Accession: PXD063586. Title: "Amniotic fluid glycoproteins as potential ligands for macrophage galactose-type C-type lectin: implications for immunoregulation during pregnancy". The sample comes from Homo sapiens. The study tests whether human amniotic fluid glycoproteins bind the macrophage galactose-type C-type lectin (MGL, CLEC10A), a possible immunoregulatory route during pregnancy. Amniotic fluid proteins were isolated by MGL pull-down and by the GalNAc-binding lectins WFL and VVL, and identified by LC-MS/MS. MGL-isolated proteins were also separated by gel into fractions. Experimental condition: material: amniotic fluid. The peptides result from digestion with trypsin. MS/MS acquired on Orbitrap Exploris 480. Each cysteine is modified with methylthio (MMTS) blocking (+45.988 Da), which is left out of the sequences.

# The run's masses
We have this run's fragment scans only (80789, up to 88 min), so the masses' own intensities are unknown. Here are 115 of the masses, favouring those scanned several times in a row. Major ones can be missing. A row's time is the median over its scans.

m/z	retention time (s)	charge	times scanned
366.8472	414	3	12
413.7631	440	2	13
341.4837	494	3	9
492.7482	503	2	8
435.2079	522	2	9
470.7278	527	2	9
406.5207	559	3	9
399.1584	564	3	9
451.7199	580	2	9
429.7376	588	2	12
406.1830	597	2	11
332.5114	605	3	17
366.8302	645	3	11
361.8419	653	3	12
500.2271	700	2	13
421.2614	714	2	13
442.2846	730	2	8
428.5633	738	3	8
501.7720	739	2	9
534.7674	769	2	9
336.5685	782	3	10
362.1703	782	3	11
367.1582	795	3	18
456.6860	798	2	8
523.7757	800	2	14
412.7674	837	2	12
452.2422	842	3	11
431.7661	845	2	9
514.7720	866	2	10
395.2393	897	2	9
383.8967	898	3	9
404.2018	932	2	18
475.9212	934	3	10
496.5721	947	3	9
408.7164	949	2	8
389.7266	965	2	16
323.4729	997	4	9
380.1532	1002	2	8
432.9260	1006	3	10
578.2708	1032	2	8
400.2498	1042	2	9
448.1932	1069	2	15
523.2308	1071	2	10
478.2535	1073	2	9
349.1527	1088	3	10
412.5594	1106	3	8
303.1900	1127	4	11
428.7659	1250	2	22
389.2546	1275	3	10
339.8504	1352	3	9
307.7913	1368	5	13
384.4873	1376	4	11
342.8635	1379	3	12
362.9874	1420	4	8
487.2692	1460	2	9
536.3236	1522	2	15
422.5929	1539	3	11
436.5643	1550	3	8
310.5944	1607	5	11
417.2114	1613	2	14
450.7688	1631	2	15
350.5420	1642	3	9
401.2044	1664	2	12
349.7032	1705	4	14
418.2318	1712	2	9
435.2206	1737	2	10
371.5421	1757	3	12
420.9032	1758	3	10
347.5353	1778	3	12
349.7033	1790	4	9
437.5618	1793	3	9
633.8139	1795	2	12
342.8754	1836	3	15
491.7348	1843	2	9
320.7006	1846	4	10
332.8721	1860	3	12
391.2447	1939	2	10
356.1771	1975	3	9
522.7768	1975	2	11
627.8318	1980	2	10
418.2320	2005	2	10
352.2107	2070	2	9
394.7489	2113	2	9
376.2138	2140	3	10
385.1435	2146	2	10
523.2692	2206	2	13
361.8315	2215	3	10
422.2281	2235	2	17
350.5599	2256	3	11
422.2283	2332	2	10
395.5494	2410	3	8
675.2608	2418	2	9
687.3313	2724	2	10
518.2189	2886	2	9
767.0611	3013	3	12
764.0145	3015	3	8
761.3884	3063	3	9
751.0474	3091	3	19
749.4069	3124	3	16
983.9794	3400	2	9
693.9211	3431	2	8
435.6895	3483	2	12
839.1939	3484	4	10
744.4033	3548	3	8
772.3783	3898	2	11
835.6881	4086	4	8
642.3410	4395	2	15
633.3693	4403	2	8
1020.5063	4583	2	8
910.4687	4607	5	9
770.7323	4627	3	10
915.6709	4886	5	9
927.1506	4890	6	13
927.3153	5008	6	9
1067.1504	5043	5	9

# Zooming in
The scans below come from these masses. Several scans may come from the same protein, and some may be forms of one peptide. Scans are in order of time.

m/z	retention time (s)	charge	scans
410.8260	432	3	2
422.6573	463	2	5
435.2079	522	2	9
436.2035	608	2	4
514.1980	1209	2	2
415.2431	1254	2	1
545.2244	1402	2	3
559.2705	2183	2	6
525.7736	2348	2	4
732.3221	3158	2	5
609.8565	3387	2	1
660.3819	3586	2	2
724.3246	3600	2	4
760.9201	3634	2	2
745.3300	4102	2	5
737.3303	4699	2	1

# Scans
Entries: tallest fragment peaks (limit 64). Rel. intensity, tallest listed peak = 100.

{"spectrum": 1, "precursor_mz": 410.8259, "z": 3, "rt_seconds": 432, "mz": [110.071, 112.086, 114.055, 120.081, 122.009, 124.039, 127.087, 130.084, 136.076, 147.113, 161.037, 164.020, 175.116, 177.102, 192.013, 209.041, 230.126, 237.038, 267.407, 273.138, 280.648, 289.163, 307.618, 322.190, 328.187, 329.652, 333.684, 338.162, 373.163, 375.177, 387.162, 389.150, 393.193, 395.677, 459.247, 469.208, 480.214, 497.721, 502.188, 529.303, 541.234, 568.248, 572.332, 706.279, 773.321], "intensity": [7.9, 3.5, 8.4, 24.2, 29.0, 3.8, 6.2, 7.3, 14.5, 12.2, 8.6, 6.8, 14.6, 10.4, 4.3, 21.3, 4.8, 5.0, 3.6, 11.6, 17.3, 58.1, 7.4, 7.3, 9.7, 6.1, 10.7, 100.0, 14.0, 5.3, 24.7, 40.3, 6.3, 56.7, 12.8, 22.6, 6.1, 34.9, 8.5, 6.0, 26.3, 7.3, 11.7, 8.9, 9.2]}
Peak labels: 175.12: y1, 289.16: y2, 280.65: y4++, 338.16: y5++, 395.68: y6++, 469.21: y7++, 497.72: y8++, 541.23: y9++, 237.04: b2, 387.16: y3-NH3, 329.65: y5-NH3++, 773.32: y6-NH3, 122.01: a1, 209.04: a2, 502.19: internal N(deam)DRD, 112.09: Imm-R-NH3, 120.08: Imm-F
Match: CSGFN(deam)DRDNR, 99%
Protein: Uromodulin (UMOD, P07911)

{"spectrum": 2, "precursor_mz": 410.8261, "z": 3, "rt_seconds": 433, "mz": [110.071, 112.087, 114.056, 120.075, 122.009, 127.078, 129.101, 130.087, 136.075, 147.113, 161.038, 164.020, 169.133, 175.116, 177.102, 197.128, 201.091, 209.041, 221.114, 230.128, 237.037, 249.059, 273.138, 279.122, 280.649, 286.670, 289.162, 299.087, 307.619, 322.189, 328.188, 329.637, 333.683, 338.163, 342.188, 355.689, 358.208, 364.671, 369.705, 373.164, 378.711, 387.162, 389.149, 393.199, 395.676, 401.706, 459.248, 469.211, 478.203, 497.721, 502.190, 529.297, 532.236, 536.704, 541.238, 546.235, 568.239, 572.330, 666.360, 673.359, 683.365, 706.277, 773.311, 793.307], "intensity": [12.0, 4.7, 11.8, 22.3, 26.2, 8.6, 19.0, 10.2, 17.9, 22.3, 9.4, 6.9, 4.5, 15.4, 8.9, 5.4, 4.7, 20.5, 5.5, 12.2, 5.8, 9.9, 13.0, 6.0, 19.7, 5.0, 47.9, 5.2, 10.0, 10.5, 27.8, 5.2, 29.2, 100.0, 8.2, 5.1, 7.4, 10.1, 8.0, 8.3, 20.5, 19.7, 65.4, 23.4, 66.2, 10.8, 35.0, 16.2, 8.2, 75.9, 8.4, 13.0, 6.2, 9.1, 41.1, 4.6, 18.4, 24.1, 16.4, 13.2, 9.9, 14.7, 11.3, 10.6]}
The same precursor as scan 1 and at about the same time. The peaks in common include scan 1's b2, y2, y4++, y5++, y6++, y7++, y8++ and y9++.
Peak labels: 289.16: y2, 280.65: y4++, 338.16: y5++, 395.68: y6++, 469.21: y7++, 497.72: y8++, 541.24: y9++, 237.04: b2, 387.16: y3-NH3, 773.31: y6-NH3, 532.24: y9-H2O++, 122.01: a1, 209.04: a2, 502.19: internal N(deam)DRD, 112.09: Imm-R-NH3
Match: CSGFN(deam)DRDNR, 99%
Protein: Uromodulin (UMOD, P07911)

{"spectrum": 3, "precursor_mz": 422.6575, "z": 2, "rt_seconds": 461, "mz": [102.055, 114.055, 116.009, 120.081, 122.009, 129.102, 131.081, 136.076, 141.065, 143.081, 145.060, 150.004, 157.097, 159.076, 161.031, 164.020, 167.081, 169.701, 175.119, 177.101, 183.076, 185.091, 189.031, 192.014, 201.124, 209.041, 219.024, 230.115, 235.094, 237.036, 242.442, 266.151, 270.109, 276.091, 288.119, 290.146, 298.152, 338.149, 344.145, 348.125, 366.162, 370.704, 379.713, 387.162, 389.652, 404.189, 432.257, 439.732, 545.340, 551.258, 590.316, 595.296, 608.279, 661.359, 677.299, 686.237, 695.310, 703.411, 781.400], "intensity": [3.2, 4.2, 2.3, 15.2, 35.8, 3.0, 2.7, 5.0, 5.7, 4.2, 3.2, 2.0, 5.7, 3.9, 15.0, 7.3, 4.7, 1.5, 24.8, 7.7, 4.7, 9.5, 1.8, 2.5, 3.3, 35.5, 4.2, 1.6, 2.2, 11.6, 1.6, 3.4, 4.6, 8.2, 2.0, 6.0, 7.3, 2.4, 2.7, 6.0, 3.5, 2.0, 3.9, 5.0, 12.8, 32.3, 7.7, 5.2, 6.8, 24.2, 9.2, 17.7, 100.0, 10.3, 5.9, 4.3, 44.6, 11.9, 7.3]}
Peak labels: 175.12: y1, 290.15: y2, 404.19: y3, 551.26: y4, 608.28: y5, 695.31: y6, 237.04: b2, 387.16: y3-NH3, 677.30: y6-H2O, 219.02: b2-H2O, 122.01: a1, 209.04: a2, 145.06: internal SG, 120.08: Imm-F
Match: CSGFNDR, 99%
Protein: Uromodulin (UMOD, P07911)

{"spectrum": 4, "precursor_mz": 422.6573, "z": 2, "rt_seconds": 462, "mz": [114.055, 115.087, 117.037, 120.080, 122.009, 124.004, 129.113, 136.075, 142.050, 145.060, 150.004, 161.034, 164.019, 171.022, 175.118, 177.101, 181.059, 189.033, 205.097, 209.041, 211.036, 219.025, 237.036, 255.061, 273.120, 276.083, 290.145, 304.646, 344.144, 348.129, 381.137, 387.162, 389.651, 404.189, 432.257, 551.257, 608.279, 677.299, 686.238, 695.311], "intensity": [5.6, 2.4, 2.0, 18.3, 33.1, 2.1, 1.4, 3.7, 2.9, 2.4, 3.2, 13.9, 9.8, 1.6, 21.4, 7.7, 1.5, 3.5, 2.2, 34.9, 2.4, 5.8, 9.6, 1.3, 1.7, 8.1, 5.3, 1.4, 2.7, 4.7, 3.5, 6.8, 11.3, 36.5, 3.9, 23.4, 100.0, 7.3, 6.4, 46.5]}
Same precursor as scan 3 and at about the same time. The peaks in common include scan 3's b2, y1, y2, y3, y4, y5 and y6.
Peak labels: 175.12: y1, 290.15: y2, 404.19: y3, 551.26: y4, 608.28: y5, 304.65: y5++, 695.31: y6, 237.04: b2, 273.12: y2-NH3, 387.16: y3-NH3, 677.30: y6-H2O, 219.03: b2-H2O, 122.01: a1, 209.04: a2, 145.06: internal SG, 177.10: internal GF-CO, 205.10: internal GF, 120.08: Imm-F, 129.11: Imm-R
Match: CSGFNDR, 99%
Protein: Uromodulin (UMOD, P07911)

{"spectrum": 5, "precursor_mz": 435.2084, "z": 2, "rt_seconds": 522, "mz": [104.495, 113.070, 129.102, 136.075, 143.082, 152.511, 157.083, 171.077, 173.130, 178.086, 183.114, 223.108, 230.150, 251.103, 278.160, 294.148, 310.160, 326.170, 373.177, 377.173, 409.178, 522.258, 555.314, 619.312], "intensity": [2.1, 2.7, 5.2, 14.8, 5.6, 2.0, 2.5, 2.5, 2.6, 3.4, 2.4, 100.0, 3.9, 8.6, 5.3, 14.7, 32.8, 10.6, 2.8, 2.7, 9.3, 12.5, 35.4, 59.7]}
Peak labels: 294.15: y2, 409.18: y3, 522.26: y4, 619.31: y5, 310.16: y5++, 251.10: b2, 129.10: y1-H2O, 230.15: y2-CH4SO, 555.31: y5-CH4SO, 278.16: y5-CH4SO++, 223.11: a2, 326.17: internal PLD, 136.08: Imm-Y
Match: SYPLDM(ox)K, 98%
Protein: Uromodulin (UMOD, P07911)

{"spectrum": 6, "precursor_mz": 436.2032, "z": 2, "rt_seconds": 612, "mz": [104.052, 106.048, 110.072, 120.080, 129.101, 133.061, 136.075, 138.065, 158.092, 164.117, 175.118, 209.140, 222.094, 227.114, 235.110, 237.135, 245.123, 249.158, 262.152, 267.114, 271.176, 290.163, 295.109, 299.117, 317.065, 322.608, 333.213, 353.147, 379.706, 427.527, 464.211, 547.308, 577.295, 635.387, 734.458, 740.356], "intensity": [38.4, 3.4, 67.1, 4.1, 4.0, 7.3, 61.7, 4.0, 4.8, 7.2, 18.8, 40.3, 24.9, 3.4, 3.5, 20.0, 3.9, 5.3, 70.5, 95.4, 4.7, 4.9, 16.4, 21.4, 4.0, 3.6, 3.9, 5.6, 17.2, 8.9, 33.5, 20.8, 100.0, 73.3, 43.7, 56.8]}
Peak labels: 175.12: y1, 262.15: y2, 464.21: y4, 577.30: y5, 740.36: y6, 295.11: b2, 158.09: y1-NH3, 245.12: y2-NH3, 267.11: a2, 104.05: Imm-M, 136.08: Imm-Y
Match: MYLSDSR, 99%
Protein: Uromodulin (UMOD, P07911)

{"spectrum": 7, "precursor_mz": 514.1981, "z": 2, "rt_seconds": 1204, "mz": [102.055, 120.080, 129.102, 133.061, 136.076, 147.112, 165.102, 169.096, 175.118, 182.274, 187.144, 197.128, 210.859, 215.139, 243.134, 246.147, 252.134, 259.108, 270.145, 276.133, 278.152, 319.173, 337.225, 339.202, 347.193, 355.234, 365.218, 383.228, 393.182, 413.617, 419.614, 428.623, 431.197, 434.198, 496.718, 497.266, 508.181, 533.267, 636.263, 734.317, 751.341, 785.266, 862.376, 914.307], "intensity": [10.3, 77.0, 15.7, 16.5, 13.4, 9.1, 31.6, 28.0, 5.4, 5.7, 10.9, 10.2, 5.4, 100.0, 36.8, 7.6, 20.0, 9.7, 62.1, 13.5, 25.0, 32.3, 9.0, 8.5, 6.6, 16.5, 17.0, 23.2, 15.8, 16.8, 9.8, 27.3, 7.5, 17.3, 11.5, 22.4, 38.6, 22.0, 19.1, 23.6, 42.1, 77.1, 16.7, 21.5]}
Peak labels: 147.11: y1, 278.15: y2, 393.18: y3, 636.26: y6, 785.27: y7, 914.31: y8, 243.13: b2, 129.10: y1-H2O, 215.14: a2, 102.06: Imm-E
Match: LECGAN(deam)DMK, 95%
Protein: Uromodulin (UMOD, P07911)

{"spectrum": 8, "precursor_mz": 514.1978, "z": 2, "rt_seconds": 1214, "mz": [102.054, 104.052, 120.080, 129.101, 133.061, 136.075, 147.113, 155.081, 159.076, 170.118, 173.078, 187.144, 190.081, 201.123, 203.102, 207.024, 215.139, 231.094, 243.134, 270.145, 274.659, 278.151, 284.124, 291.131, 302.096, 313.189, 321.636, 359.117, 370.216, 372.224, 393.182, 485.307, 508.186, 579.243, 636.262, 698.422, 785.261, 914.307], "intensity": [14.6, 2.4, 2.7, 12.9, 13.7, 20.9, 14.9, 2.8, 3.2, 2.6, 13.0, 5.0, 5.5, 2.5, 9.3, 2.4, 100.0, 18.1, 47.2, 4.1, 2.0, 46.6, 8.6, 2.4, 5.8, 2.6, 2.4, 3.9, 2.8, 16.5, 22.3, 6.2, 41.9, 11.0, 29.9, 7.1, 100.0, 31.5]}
Same precursor as scan 7 and at about the same time. Shared peaks include that scan's b2, y1, y2, y3, y6, y7 and y8.
Peak labels: 147.11: y1, 278.15: y2, 393.18: y3, 579.24: y5, 636.26: y6, 785.26: y7, 914.31: y8, 243.13: b2, 129.10: y1-H2O, 215.14: a2, 207.02: internal CG, 302.10: internal AN(deam)D, 359.12: internal GAN(deam)D, 102.05: Imm-E, 104.05: Imm-M
Match: LECGAN(deam)DMK, 98%
Protein: Uromodulin (UMOD, P07911)

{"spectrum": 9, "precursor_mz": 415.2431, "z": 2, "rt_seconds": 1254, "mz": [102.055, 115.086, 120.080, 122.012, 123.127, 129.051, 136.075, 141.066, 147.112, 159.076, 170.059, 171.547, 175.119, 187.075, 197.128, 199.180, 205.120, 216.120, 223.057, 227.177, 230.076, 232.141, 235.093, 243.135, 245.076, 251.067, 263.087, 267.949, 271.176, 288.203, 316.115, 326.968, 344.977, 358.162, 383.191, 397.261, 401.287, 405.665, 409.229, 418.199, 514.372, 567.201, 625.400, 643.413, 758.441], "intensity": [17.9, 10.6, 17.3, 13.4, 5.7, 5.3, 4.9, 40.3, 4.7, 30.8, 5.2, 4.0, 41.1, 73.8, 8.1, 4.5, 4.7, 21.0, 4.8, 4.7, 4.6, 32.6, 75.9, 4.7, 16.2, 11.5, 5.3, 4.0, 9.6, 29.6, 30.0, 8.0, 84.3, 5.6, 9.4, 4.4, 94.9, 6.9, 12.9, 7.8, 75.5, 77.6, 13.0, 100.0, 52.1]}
Peak labels: 175.12: y1, 288.20: y2, 401.29: y3, 514.37: y4, 643.41: y5, 758.44: y6, 316.12: b3, 271.18: y2-NH3, 625.40: y5-H2O, 159.08: a2, 199.18: internal II-CO, 227.18: internal II, 243.14: internal EI, 245.08: internal DE, 358.16: internal DEI, 102.06: Imm-E
Match: ADEIIIR, 99%
Protein: Uromodulin (UMOD, P07911) (or a close relative)

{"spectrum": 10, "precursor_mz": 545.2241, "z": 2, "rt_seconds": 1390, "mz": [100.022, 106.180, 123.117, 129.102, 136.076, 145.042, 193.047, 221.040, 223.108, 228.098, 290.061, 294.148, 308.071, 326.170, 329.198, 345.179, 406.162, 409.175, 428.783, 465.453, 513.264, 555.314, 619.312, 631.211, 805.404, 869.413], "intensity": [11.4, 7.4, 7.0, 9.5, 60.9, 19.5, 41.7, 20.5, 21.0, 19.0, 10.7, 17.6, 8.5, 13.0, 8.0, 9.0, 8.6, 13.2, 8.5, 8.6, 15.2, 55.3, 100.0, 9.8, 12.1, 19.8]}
Compared with scan 5, the neutral mass is about 220.03 Da heavier. Shared peaks include that scan's y2, y3 and y5.
Peak labels: 294.15: y2, 409.18: y3, 619.31: y5, 869.41: y7, 221.04: b2, 308.07: b3, 129.10: y1-H2O, 345.18: y3-CH4SO, 555.31: y5-CH4SO, 805.40: y7-CH4SO, 290.06: b3-H2O, 193.05: a2, 326.17: internal PLD, 136.08: Imm-Y
Match: ACSYPLDM(ox)K, 99%
Protein: Uromodulin (UMOD, P07911)

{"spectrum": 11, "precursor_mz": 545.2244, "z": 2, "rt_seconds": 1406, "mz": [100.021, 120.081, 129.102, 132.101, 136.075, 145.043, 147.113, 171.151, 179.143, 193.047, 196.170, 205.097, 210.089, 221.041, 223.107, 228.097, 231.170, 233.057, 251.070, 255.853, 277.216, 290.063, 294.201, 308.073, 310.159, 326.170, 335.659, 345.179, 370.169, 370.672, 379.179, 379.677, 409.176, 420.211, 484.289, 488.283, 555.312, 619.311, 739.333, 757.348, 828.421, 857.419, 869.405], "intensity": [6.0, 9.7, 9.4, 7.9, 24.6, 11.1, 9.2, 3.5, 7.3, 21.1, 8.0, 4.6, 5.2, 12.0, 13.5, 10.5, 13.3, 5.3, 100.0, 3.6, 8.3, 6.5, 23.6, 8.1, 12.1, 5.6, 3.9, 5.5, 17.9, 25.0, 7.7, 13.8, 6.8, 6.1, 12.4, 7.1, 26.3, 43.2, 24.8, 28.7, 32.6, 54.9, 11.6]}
Same precursor as scan 10 and at about the same time. The peaks in common include scan 10's b2, b3, y3, y5 and y7.
Peak labels: 147.11: y1, 409.18: y3, 619.31: y5, 310.16: y5++, 869.41: y7, 221.04: b2, 308.07: b3, 129.10: y1-H2O, 345.18: y3-CH4SO, 555.31: y5-CH4SO, 290.06: b3-H2O, 193.05: a2, 326.17: internal PLD, 136.08: Imm-Y
Match: ACSYPLDM(ox)K, 99%
Protein: Uromodulin (UMOD, P07911)

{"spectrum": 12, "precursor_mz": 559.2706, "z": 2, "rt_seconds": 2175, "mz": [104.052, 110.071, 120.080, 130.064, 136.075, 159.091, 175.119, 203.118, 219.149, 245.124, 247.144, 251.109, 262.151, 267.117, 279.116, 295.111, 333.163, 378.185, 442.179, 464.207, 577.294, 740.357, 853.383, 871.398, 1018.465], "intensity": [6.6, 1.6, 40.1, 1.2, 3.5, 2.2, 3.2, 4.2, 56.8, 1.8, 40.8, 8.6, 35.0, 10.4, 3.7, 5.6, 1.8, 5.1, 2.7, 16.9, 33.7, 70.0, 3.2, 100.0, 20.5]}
Compared with scan 6, this peptide measures about 246.13 Da heavier. Recurring here: that scan's y1, y2, y4, y5 and y6.
Peak labels: 175.12: y1, 262.15: y2, 464.21: y4, 577.29: y5, 740.36: y6, 871.40: y7, 1018.47: y8, 247.14: b2, 378.19: b3, 245.12: y2-NH3, 853.38: y7-H2O, 219.15: a2, 267.12: internal MY-CO, 279.12: internal FM, 295.11: internal MY, 442.18: internal FMY, 104.05: Imm-M, 120.08: Imm-F, 136.08: Imm-Y
Match: VFMYLSDSR, 99%
Protein: Uromodulin (UMOD, P07911)

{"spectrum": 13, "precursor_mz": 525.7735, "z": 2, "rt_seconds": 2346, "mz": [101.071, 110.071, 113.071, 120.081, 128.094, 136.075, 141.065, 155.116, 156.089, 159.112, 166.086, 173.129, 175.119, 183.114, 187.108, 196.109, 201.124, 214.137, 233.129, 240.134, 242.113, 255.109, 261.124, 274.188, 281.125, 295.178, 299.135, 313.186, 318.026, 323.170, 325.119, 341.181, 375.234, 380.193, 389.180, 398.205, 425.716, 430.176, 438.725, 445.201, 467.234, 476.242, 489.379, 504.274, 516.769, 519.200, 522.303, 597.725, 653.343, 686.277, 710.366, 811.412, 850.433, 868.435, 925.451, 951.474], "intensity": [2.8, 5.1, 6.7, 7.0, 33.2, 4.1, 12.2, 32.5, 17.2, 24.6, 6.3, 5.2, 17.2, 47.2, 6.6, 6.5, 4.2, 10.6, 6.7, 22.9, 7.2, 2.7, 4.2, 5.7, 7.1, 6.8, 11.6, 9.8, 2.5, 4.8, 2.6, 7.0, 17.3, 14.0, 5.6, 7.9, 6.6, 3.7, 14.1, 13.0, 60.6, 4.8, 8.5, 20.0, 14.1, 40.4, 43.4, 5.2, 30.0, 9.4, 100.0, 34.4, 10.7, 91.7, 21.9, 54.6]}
Peak labels: 175.12: y1, 274.19: y2, 375.23: y3, 522.30: y4, 653.34: y5, 710.37: y6, 811.41: y7, 868.44: y8, 925.45: y9, 183.11: b2, 240.13: b3, 341.18: b4, 398.21: b5, 425.72: y8-H2O++, 323.17: b4-H2O, 380.19: b5-H2O, 155.12: a2, 313.19: a4, 516.77: prec-H2O++, 173.13: internal TV-CO, 201.12: internal TV, 120.08: Imm-F
Match: (+26)-VGGTGMFTVR, 70% or something unlisted, 30%
Protein: Uromodulin (UMOD, P07911), if the peptide is right

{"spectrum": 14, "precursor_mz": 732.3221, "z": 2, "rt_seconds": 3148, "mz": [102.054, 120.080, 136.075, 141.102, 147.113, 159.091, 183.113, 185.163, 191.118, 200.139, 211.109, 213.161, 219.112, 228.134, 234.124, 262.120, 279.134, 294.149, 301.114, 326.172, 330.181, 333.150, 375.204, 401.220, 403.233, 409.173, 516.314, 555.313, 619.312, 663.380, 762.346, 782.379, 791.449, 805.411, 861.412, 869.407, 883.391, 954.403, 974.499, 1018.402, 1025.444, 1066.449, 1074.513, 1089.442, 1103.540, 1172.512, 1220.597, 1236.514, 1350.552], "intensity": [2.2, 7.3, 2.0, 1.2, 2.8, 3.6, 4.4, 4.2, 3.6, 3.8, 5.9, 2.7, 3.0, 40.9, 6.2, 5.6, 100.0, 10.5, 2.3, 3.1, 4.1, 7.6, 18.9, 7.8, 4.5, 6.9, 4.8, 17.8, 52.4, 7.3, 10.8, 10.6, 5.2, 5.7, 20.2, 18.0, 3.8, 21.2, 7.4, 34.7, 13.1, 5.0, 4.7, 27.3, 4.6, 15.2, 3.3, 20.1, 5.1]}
Against scan 11, the neutral mass is about 374.20 Da heavier. Recurring here: that scan's y1, y3, y5 and y7.
Peak labels: 147.11: y1, 294.15: y2, 409.17: y3, 619.31: y5, 782.38: y6, 869.41: y7, 1018.40: y8, 1089.44: y9, 1236.51: y10, 1350.55: y11, 228.13: b2, 375.20: b3, 555.31: y5-CH4SO, 805.41: y7-CH4SO, 954.40: y8-CH4SO, 1025.44: y9-CH4SO, 1172.51: y10-CH4SO, 211.11: b2-NH3, 200.14: a2, 191.12: internal FA-CO, 219.11: internal FA, 234.12: internal NF-CO, 262.12: internal NF, 326.17: internal PLD, 120.08: Imm-F, 136.08: Imm-Y
Match: INFACSYPLDM(ox)K, 99%
Protein: Uromodulin (UMOD, P07911)

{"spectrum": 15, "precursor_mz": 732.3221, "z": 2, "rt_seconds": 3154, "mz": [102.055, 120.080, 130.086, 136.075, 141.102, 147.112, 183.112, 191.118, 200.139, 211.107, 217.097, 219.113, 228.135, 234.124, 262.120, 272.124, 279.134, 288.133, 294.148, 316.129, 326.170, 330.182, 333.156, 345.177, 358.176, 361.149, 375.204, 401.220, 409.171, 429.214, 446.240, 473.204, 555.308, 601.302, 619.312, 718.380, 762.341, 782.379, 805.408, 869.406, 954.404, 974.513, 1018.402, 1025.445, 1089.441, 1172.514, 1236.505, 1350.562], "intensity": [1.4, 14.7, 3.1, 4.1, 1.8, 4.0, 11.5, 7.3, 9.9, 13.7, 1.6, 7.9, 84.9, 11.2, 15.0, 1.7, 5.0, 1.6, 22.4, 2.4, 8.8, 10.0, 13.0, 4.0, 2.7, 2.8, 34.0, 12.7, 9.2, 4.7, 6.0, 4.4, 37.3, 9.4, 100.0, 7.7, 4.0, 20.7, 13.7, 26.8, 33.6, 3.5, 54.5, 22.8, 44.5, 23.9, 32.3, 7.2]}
Same precursor as scan 14 and at about the same time. The peaks in common include scan 14's y3, y5, y6, y7, y8, y9, y10 and y11.
Peak labels: 147.11: y1, 294.15: y2, 409.17: y3, 619.31: y5, 782.38: y6, 869.41: y7, 1018.40: y8, 1089.44: y9, 1236.51: y10, 1350.56: y11, 228.14: b2, 375.20: b3, 446.24: b4, 130.09: y1-NH3, 345.18: y3-CH4SO, 601.30: y5-H2O, 718.38: y6-CH4SO, 805.41: y7-CH4SO, 954.40: y8-CH4SO, 1025.45: y9-CH4SO, 1172.51: y10-CH4SO, 211.11: b2-NH3, 358.18: b3-NH3, 429.21: b4-NH3, 200.14: a2, 191.12: internal FA-CO, 219.11: internal FA, 234.12: internal NF-CO, 262.12: internal NF, 326.17: internal PLD, 333.16: internal NFA, 473.20: internal PLDM(ox), 120.08: Imm-F, 136.08: Imm-Y
Match: INFACSYPLDM(ox)K, 99%
Protein: Uromodulin (UMOD, P07911)

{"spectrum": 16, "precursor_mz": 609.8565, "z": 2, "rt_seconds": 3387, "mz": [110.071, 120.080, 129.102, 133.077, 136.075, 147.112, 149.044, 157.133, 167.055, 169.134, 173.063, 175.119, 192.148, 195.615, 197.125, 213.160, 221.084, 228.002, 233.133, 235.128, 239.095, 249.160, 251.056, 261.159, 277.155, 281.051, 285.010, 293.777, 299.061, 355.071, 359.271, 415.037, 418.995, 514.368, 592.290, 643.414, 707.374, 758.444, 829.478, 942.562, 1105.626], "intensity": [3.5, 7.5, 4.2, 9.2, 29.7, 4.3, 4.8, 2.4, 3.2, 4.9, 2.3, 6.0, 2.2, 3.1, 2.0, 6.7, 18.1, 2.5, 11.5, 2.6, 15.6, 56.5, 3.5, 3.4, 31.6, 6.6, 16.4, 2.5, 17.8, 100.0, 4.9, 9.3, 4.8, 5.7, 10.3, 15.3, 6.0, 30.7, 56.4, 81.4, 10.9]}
Against scan 9, the neutral mass is about 389.23 Da heavier. Shared peaks include scan 9's y1, y4, y5 and y6.
Peak labels: 175.12: y1, 514.37: y4, 643.41: y5, 758.44: y6, 829.48: y7, 942.56: y8, 1105.63: y9, 277.16: b2, 249.16: a2, 136.08: Imm-Y
Match: LYLADEIIIR, 99%
Protein: Uromodulin (UMOD, P07911)

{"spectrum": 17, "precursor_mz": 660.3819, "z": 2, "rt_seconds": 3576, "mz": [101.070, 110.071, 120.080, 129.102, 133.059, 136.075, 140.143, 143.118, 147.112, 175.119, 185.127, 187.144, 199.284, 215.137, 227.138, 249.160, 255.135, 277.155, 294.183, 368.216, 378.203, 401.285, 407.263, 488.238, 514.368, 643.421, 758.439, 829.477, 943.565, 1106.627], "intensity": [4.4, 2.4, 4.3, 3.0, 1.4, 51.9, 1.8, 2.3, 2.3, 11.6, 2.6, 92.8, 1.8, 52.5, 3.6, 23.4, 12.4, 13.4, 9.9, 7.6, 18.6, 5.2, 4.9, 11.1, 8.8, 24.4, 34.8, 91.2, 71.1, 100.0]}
Against scan 16, this peptide measures about 101.05 Da heavier. Recurring here: that scan's y1, y4, y5, y6 and y7. Shifted by that mass: scan 16's b2 to 378.20 (b3 here).
Peak labels: 175.12: y1, 401.29: y3, 514.37: y4, 643.42: y5, 758.44: y6, 829.48: y7, 215.14: b2, 378.20: b3, 187.14: a2, 185.13: internal LA, 249.16: internal LY-CO, 277.16: internal LY, 136.08: Imm-Y
Match: TLYLADEIIIR, 99%
Protein: Uromodulin (UMOD, P07911)

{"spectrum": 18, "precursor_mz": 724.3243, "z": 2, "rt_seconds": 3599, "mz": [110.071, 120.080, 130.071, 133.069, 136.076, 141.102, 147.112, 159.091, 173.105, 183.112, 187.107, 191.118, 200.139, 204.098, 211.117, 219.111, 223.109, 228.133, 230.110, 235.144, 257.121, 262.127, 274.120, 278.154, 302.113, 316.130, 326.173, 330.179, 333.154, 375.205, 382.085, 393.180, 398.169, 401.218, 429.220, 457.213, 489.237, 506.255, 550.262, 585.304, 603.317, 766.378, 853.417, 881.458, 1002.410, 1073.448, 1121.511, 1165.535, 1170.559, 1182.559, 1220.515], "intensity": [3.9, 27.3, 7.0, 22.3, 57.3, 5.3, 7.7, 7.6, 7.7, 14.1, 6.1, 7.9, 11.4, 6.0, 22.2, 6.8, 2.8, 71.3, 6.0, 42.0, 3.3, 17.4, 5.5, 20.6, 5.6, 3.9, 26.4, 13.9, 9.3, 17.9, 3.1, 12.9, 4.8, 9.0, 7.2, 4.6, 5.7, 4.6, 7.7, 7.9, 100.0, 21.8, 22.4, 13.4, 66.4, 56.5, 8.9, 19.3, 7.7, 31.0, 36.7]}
Relative to scan 14, the neutral mass is about 16.00 Da lighter. The peaks in common include that scan's b2, b3 and y1. Moved by the same mass: scan 14's y2 to 278.15, y3 to 393.18, y5 to 603.32, y6 to 766.38, y7 to 853.42.
Peak labels: 147.11: y1, 278.15: y2, 393.18: y3, 603.32: y5, 766.38: y6, 853.42: y7, 1002.41: y8, 1073.45: y9, 1220.52: y10, 228.13: b2, 375.21: b3, 489.24: y4-NH3, 585.30: y5-H2O, 429.22: b4-NH3, 200.14: a2, 191.12: internal FA-CO, 219.11: internal FA, 326.17: internal PLD, 333.15: internal NFA, 457.21: internal PLDM, 120.08: Imm-F, 136.08: Imm-Y
Match: INFACSYPLDMK, 99%
Protein: Uromodulin (UMOD, P07911)

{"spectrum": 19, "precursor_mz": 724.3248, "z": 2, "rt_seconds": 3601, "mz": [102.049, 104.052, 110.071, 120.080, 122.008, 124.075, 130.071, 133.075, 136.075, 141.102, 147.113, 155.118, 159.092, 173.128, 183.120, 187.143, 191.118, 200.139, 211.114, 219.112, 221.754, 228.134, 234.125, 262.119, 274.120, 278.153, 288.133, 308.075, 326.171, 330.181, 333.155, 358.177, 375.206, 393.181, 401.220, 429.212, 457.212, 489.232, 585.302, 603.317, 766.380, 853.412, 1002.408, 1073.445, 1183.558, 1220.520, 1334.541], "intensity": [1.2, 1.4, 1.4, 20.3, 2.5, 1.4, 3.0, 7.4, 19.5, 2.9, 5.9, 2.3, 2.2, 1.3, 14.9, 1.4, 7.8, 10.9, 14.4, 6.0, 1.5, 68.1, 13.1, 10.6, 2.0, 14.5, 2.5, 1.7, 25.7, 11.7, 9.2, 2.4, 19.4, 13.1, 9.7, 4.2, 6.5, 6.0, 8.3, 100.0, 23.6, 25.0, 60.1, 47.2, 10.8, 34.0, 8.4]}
The same precursor as scan 18 and at about the same time. The peaks in common include scan 18's y2, y3, y5, y6, y7, y8, y9 and y10.
Peak labels: 147.11: y1, 278.15: y2, 393.18: y3, 603.32: y5, 766.38: y6, 853.41: y7, 1002.41: y8, 1073.45: y9, 1220.52: y10, 228.13: b2, 375.21: b3, 489.23: y4-NH3, 585.30: y5-H2O, 358.18: b3-NH3, 429.21: b4-NH3, 200.14: a2, 191.12: internal FA-CO, 219.11: internal FA, 234.13: internal NF-CO, 262.12: internal NF, 308.08: internal ACS, 326.17: internal PLD, 333.16: internal NFA, 457.21: internal PLDM, 104.05: Imm-M, 120.08: Imm-F, 136.08: Imm-Y
Match: INFACSYPLDMK, 99%
Protein: Uromodulin (UMOD, P07911)

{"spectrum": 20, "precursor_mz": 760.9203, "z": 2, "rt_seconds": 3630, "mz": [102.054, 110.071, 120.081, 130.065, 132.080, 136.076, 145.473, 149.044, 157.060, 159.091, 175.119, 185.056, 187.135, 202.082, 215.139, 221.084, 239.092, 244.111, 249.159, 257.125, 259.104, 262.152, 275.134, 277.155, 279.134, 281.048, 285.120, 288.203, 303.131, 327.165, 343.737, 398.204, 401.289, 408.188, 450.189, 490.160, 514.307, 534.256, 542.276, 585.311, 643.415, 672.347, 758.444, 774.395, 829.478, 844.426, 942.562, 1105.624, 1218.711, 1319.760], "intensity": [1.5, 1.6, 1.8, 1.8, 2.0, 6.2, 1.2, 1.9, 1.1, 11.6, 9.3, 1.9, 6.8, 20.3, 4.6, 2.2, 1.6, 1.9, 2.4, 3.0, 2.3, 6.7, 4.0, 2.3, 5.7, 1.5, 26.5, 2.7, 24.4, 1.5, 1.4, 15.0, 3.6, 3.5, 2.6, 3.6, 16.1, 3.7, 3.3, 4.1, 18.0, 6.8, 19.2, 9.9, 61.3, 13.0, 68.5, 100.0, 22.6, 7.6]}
Relative to scan 17, the neutral mass is about 201.08 Da heavier. Shared peaks include scan 17's y1, y3, y5, y6 and y7.
Peak labels: 175.12: y1, 288.20: y2, 401.29: y3, 643.42: y5, 758.44: y6, 829.48: y7, 942.56: y8, 1105.62: y9, 1218.71: y10, 1319.76: y11, 202.08: b2, 303.13: b3, 185.06: b2-NH3, 285.12: b3-H2O, 398.20: b4-H2O, 275.13: a3, 215.14: internal TL, 249.16: internal LY-CO, 277.16: internal LY, 102.05: Imm-E, 136.08: Imm-Y
Match: SNTLYLADEIIIR, 99%
Protein: Uromodulin (UMOD, P07911)

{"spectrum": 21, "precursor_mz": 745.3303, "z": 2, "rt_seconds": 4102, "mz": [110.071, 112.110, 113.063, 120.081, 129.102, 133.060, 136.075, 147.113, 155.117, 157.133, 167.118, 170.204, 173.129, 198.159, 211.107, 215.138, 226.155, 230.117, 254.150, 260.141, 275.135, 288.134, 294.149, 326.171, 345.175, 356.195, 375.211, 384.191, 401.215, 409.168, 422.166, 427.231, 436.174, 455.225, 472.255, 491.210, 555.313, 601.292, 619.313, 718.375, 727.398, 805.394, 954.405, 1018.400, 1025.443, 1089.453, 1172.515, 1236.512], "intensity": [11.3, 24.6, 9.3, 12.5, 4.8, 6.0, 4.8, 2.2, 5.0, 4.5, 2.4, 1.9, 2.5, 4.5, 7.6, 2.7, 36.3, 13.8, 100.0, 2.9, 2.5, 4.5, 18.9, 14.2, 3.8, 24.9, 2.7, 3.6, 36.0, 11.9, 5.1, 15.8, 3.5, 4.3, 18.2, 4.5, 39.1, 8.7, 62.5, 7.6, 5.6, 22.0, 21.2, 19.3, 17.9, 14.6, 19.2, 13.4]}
Relative to scan 14, the neutral mass is about 26.02 Da heavier. The peaks in common include scan 14's y1, y2, y5, y8, y9 and y10. Moved by the same mass: scan 14's b2 to 254.15, b3 to 401.22.
Peak labels: 147.11: y1, 294.15: y2, 619.31: y5, 1018.40: y8, 1089.45: y9, 1236.51: y10, 254.15: b2, 401.22: b3, 472.26: b4, 129.10: y1-H2O, 345.18: y3-CH4SO, 555.31: y5-CH4SO, 718.38: y6-CH4SO, 954.41: y8-CH4SO, 1025.44: y9-CH4SO, 1172.52: y10-CH4SO, 384.19: b3-NH3, 455.23: b4-NH3, 112.11: a1, 226.16: a2, 326.17: internal PLD, 120.08: Imm-F, 136.08: Imm-Y
Match: (+26)-INFACSYPLDM(ox)K, 85% or something unlisted, 15%
Protein: Uromodulin (UMOD, P07911)

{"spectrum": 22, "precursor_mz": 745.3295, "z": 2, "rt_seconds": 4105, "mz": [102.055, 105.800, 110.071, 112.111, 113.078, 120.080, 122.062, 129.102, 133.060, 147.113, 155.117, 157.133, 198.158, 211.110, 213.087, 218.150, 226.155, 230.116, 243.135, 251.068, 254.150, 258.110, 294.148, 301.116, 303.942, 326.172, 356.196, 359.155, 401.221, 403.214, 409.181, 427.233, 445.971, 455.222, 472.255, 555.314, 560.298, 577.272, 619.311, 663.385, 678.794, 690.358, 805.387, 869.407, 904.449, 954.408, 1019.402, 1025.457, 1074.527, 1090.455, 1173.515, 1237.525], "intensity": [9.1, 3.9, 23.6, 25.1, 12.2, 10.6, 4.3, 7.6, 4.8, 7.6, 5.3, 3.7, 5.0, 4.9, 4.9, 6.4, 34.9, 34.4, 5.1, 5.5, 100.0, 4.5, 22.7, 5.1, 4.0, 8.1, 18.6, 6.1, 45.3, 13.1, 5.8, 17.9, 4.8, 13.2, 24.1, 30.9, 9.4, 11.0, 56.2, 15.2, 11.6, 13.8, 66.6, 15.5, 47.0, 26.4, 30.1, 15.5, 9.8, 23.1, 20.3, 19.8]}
Same precursor as scan 21 and at about the same time. Recurring here: scan 21's b2, b3, b4, y1, y2 and y5.
Peak labels: 147.11: y1, 294.15: y2, 619.31: y5, 869.41: y7, 254.15: b2, 401.22: b3, 472.26: b4, 129.10: y1-H2O, 555.31: y5-CH4SO, 954.41: y8-CH4SO, 112.11: a1, 226.16: a2, 326.17: internal PLD, 120.08: Imm-F
Match: (+26)-INFACSYPLDM(ox)K, 90%
Protein: Uromodulin (UMOD, P07911)

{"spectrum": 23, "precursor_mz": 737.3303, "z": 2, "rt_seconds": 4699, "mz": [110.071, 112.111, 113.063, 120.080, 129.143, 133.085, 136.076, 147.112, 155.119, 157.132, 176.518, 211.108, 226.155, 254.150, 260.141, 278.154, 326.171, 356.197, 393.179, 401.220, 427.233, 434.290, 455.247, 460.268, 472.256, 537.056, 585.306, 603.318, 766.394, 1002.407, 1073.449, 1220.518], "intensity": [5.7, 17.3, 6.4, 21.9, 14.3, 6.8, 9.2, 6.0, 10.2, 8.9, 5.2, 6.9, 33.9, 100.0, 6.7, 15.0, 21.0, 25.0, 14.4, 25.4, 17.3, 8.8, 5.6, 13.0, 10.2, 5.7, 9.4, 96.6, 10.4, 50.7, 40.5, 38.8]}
Relative to scan 22, the neutral mass is about 16.00 Da lighter. Shared peaks include that scan's b2, b3, b4 and y1. Shifted by that mass: scan 22's y2 to 278.15, y5 to 603.32.
Peak labels: 147.11: y1, 278.15: y2, 393.18: y3, 603.32: y5, 1002.41: y8, 1073.45: y9, 1220.52: y10, 254.15: b2, 401.22: b3, 472.26: b4, 260.14: y2-H2O, 585.31: y5-H2O, 112.11: a1, 226.16: a2, 326.17: internal PLD, 120.08: Imm-F, 136.08: Imm-Y
Match: (+26)-INFACSYPLDMK, 85% or something unlisted, 15%
Protein: Uromodulin (UMOD, P07911)

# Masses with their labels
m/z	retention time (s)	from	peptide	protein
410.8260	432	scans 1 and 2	CSGFN(deam)DRDNR	UMOD
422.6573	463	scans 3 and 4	CSGFNDR	UMOD
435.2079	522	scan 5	SYPLDM(ox)K	UMOD
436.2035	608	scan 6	MYLSDSR	UMOD
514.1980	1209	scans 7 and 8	LECGAN(deam)DMK	UMOD
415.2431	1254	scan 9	ADEIIIR	UMOD (or a close relative)
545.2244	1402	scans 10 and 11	ACSYPLDM(ox)K	UMOD
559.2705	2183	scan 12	VFMYLSDSR	UMOD
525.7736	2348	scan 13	(+26)-VGGTGMFTVR (uncertain)	UMOD, if the peptide is right
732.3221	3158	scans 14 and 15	INFACSYPLDM(ox)K	UMOD
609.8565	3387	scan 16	LYLADEIIIR	UMOD
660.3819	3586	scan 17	TLYLADEIIIR	UMOD
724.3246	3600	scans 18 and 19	INFACSYPLDMK	UMOD
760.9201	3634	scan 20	SNTLYLADEIIIR	UMOD
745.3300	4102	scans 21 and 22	(+26)-INFACSYPLDM(ox)K	UMOD
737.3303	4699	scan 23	(+26)-INFACSYPLDMK	UMOD

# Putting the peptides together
- Scans 1, 2, 3, 4, 5, 6, 7, 8, 9, 10, 11, 12, 14, 15, 16, 17, 18, 19, 20, 21, 22 and 23: 12 peptides of Uromodulin (UMOD, P07911). These scans cover residues 333-341, 357-375, 403-415 and 421-432 of its 640 residues. 1 of the peptides could also come from a close relative. Scan 13 may belong here too.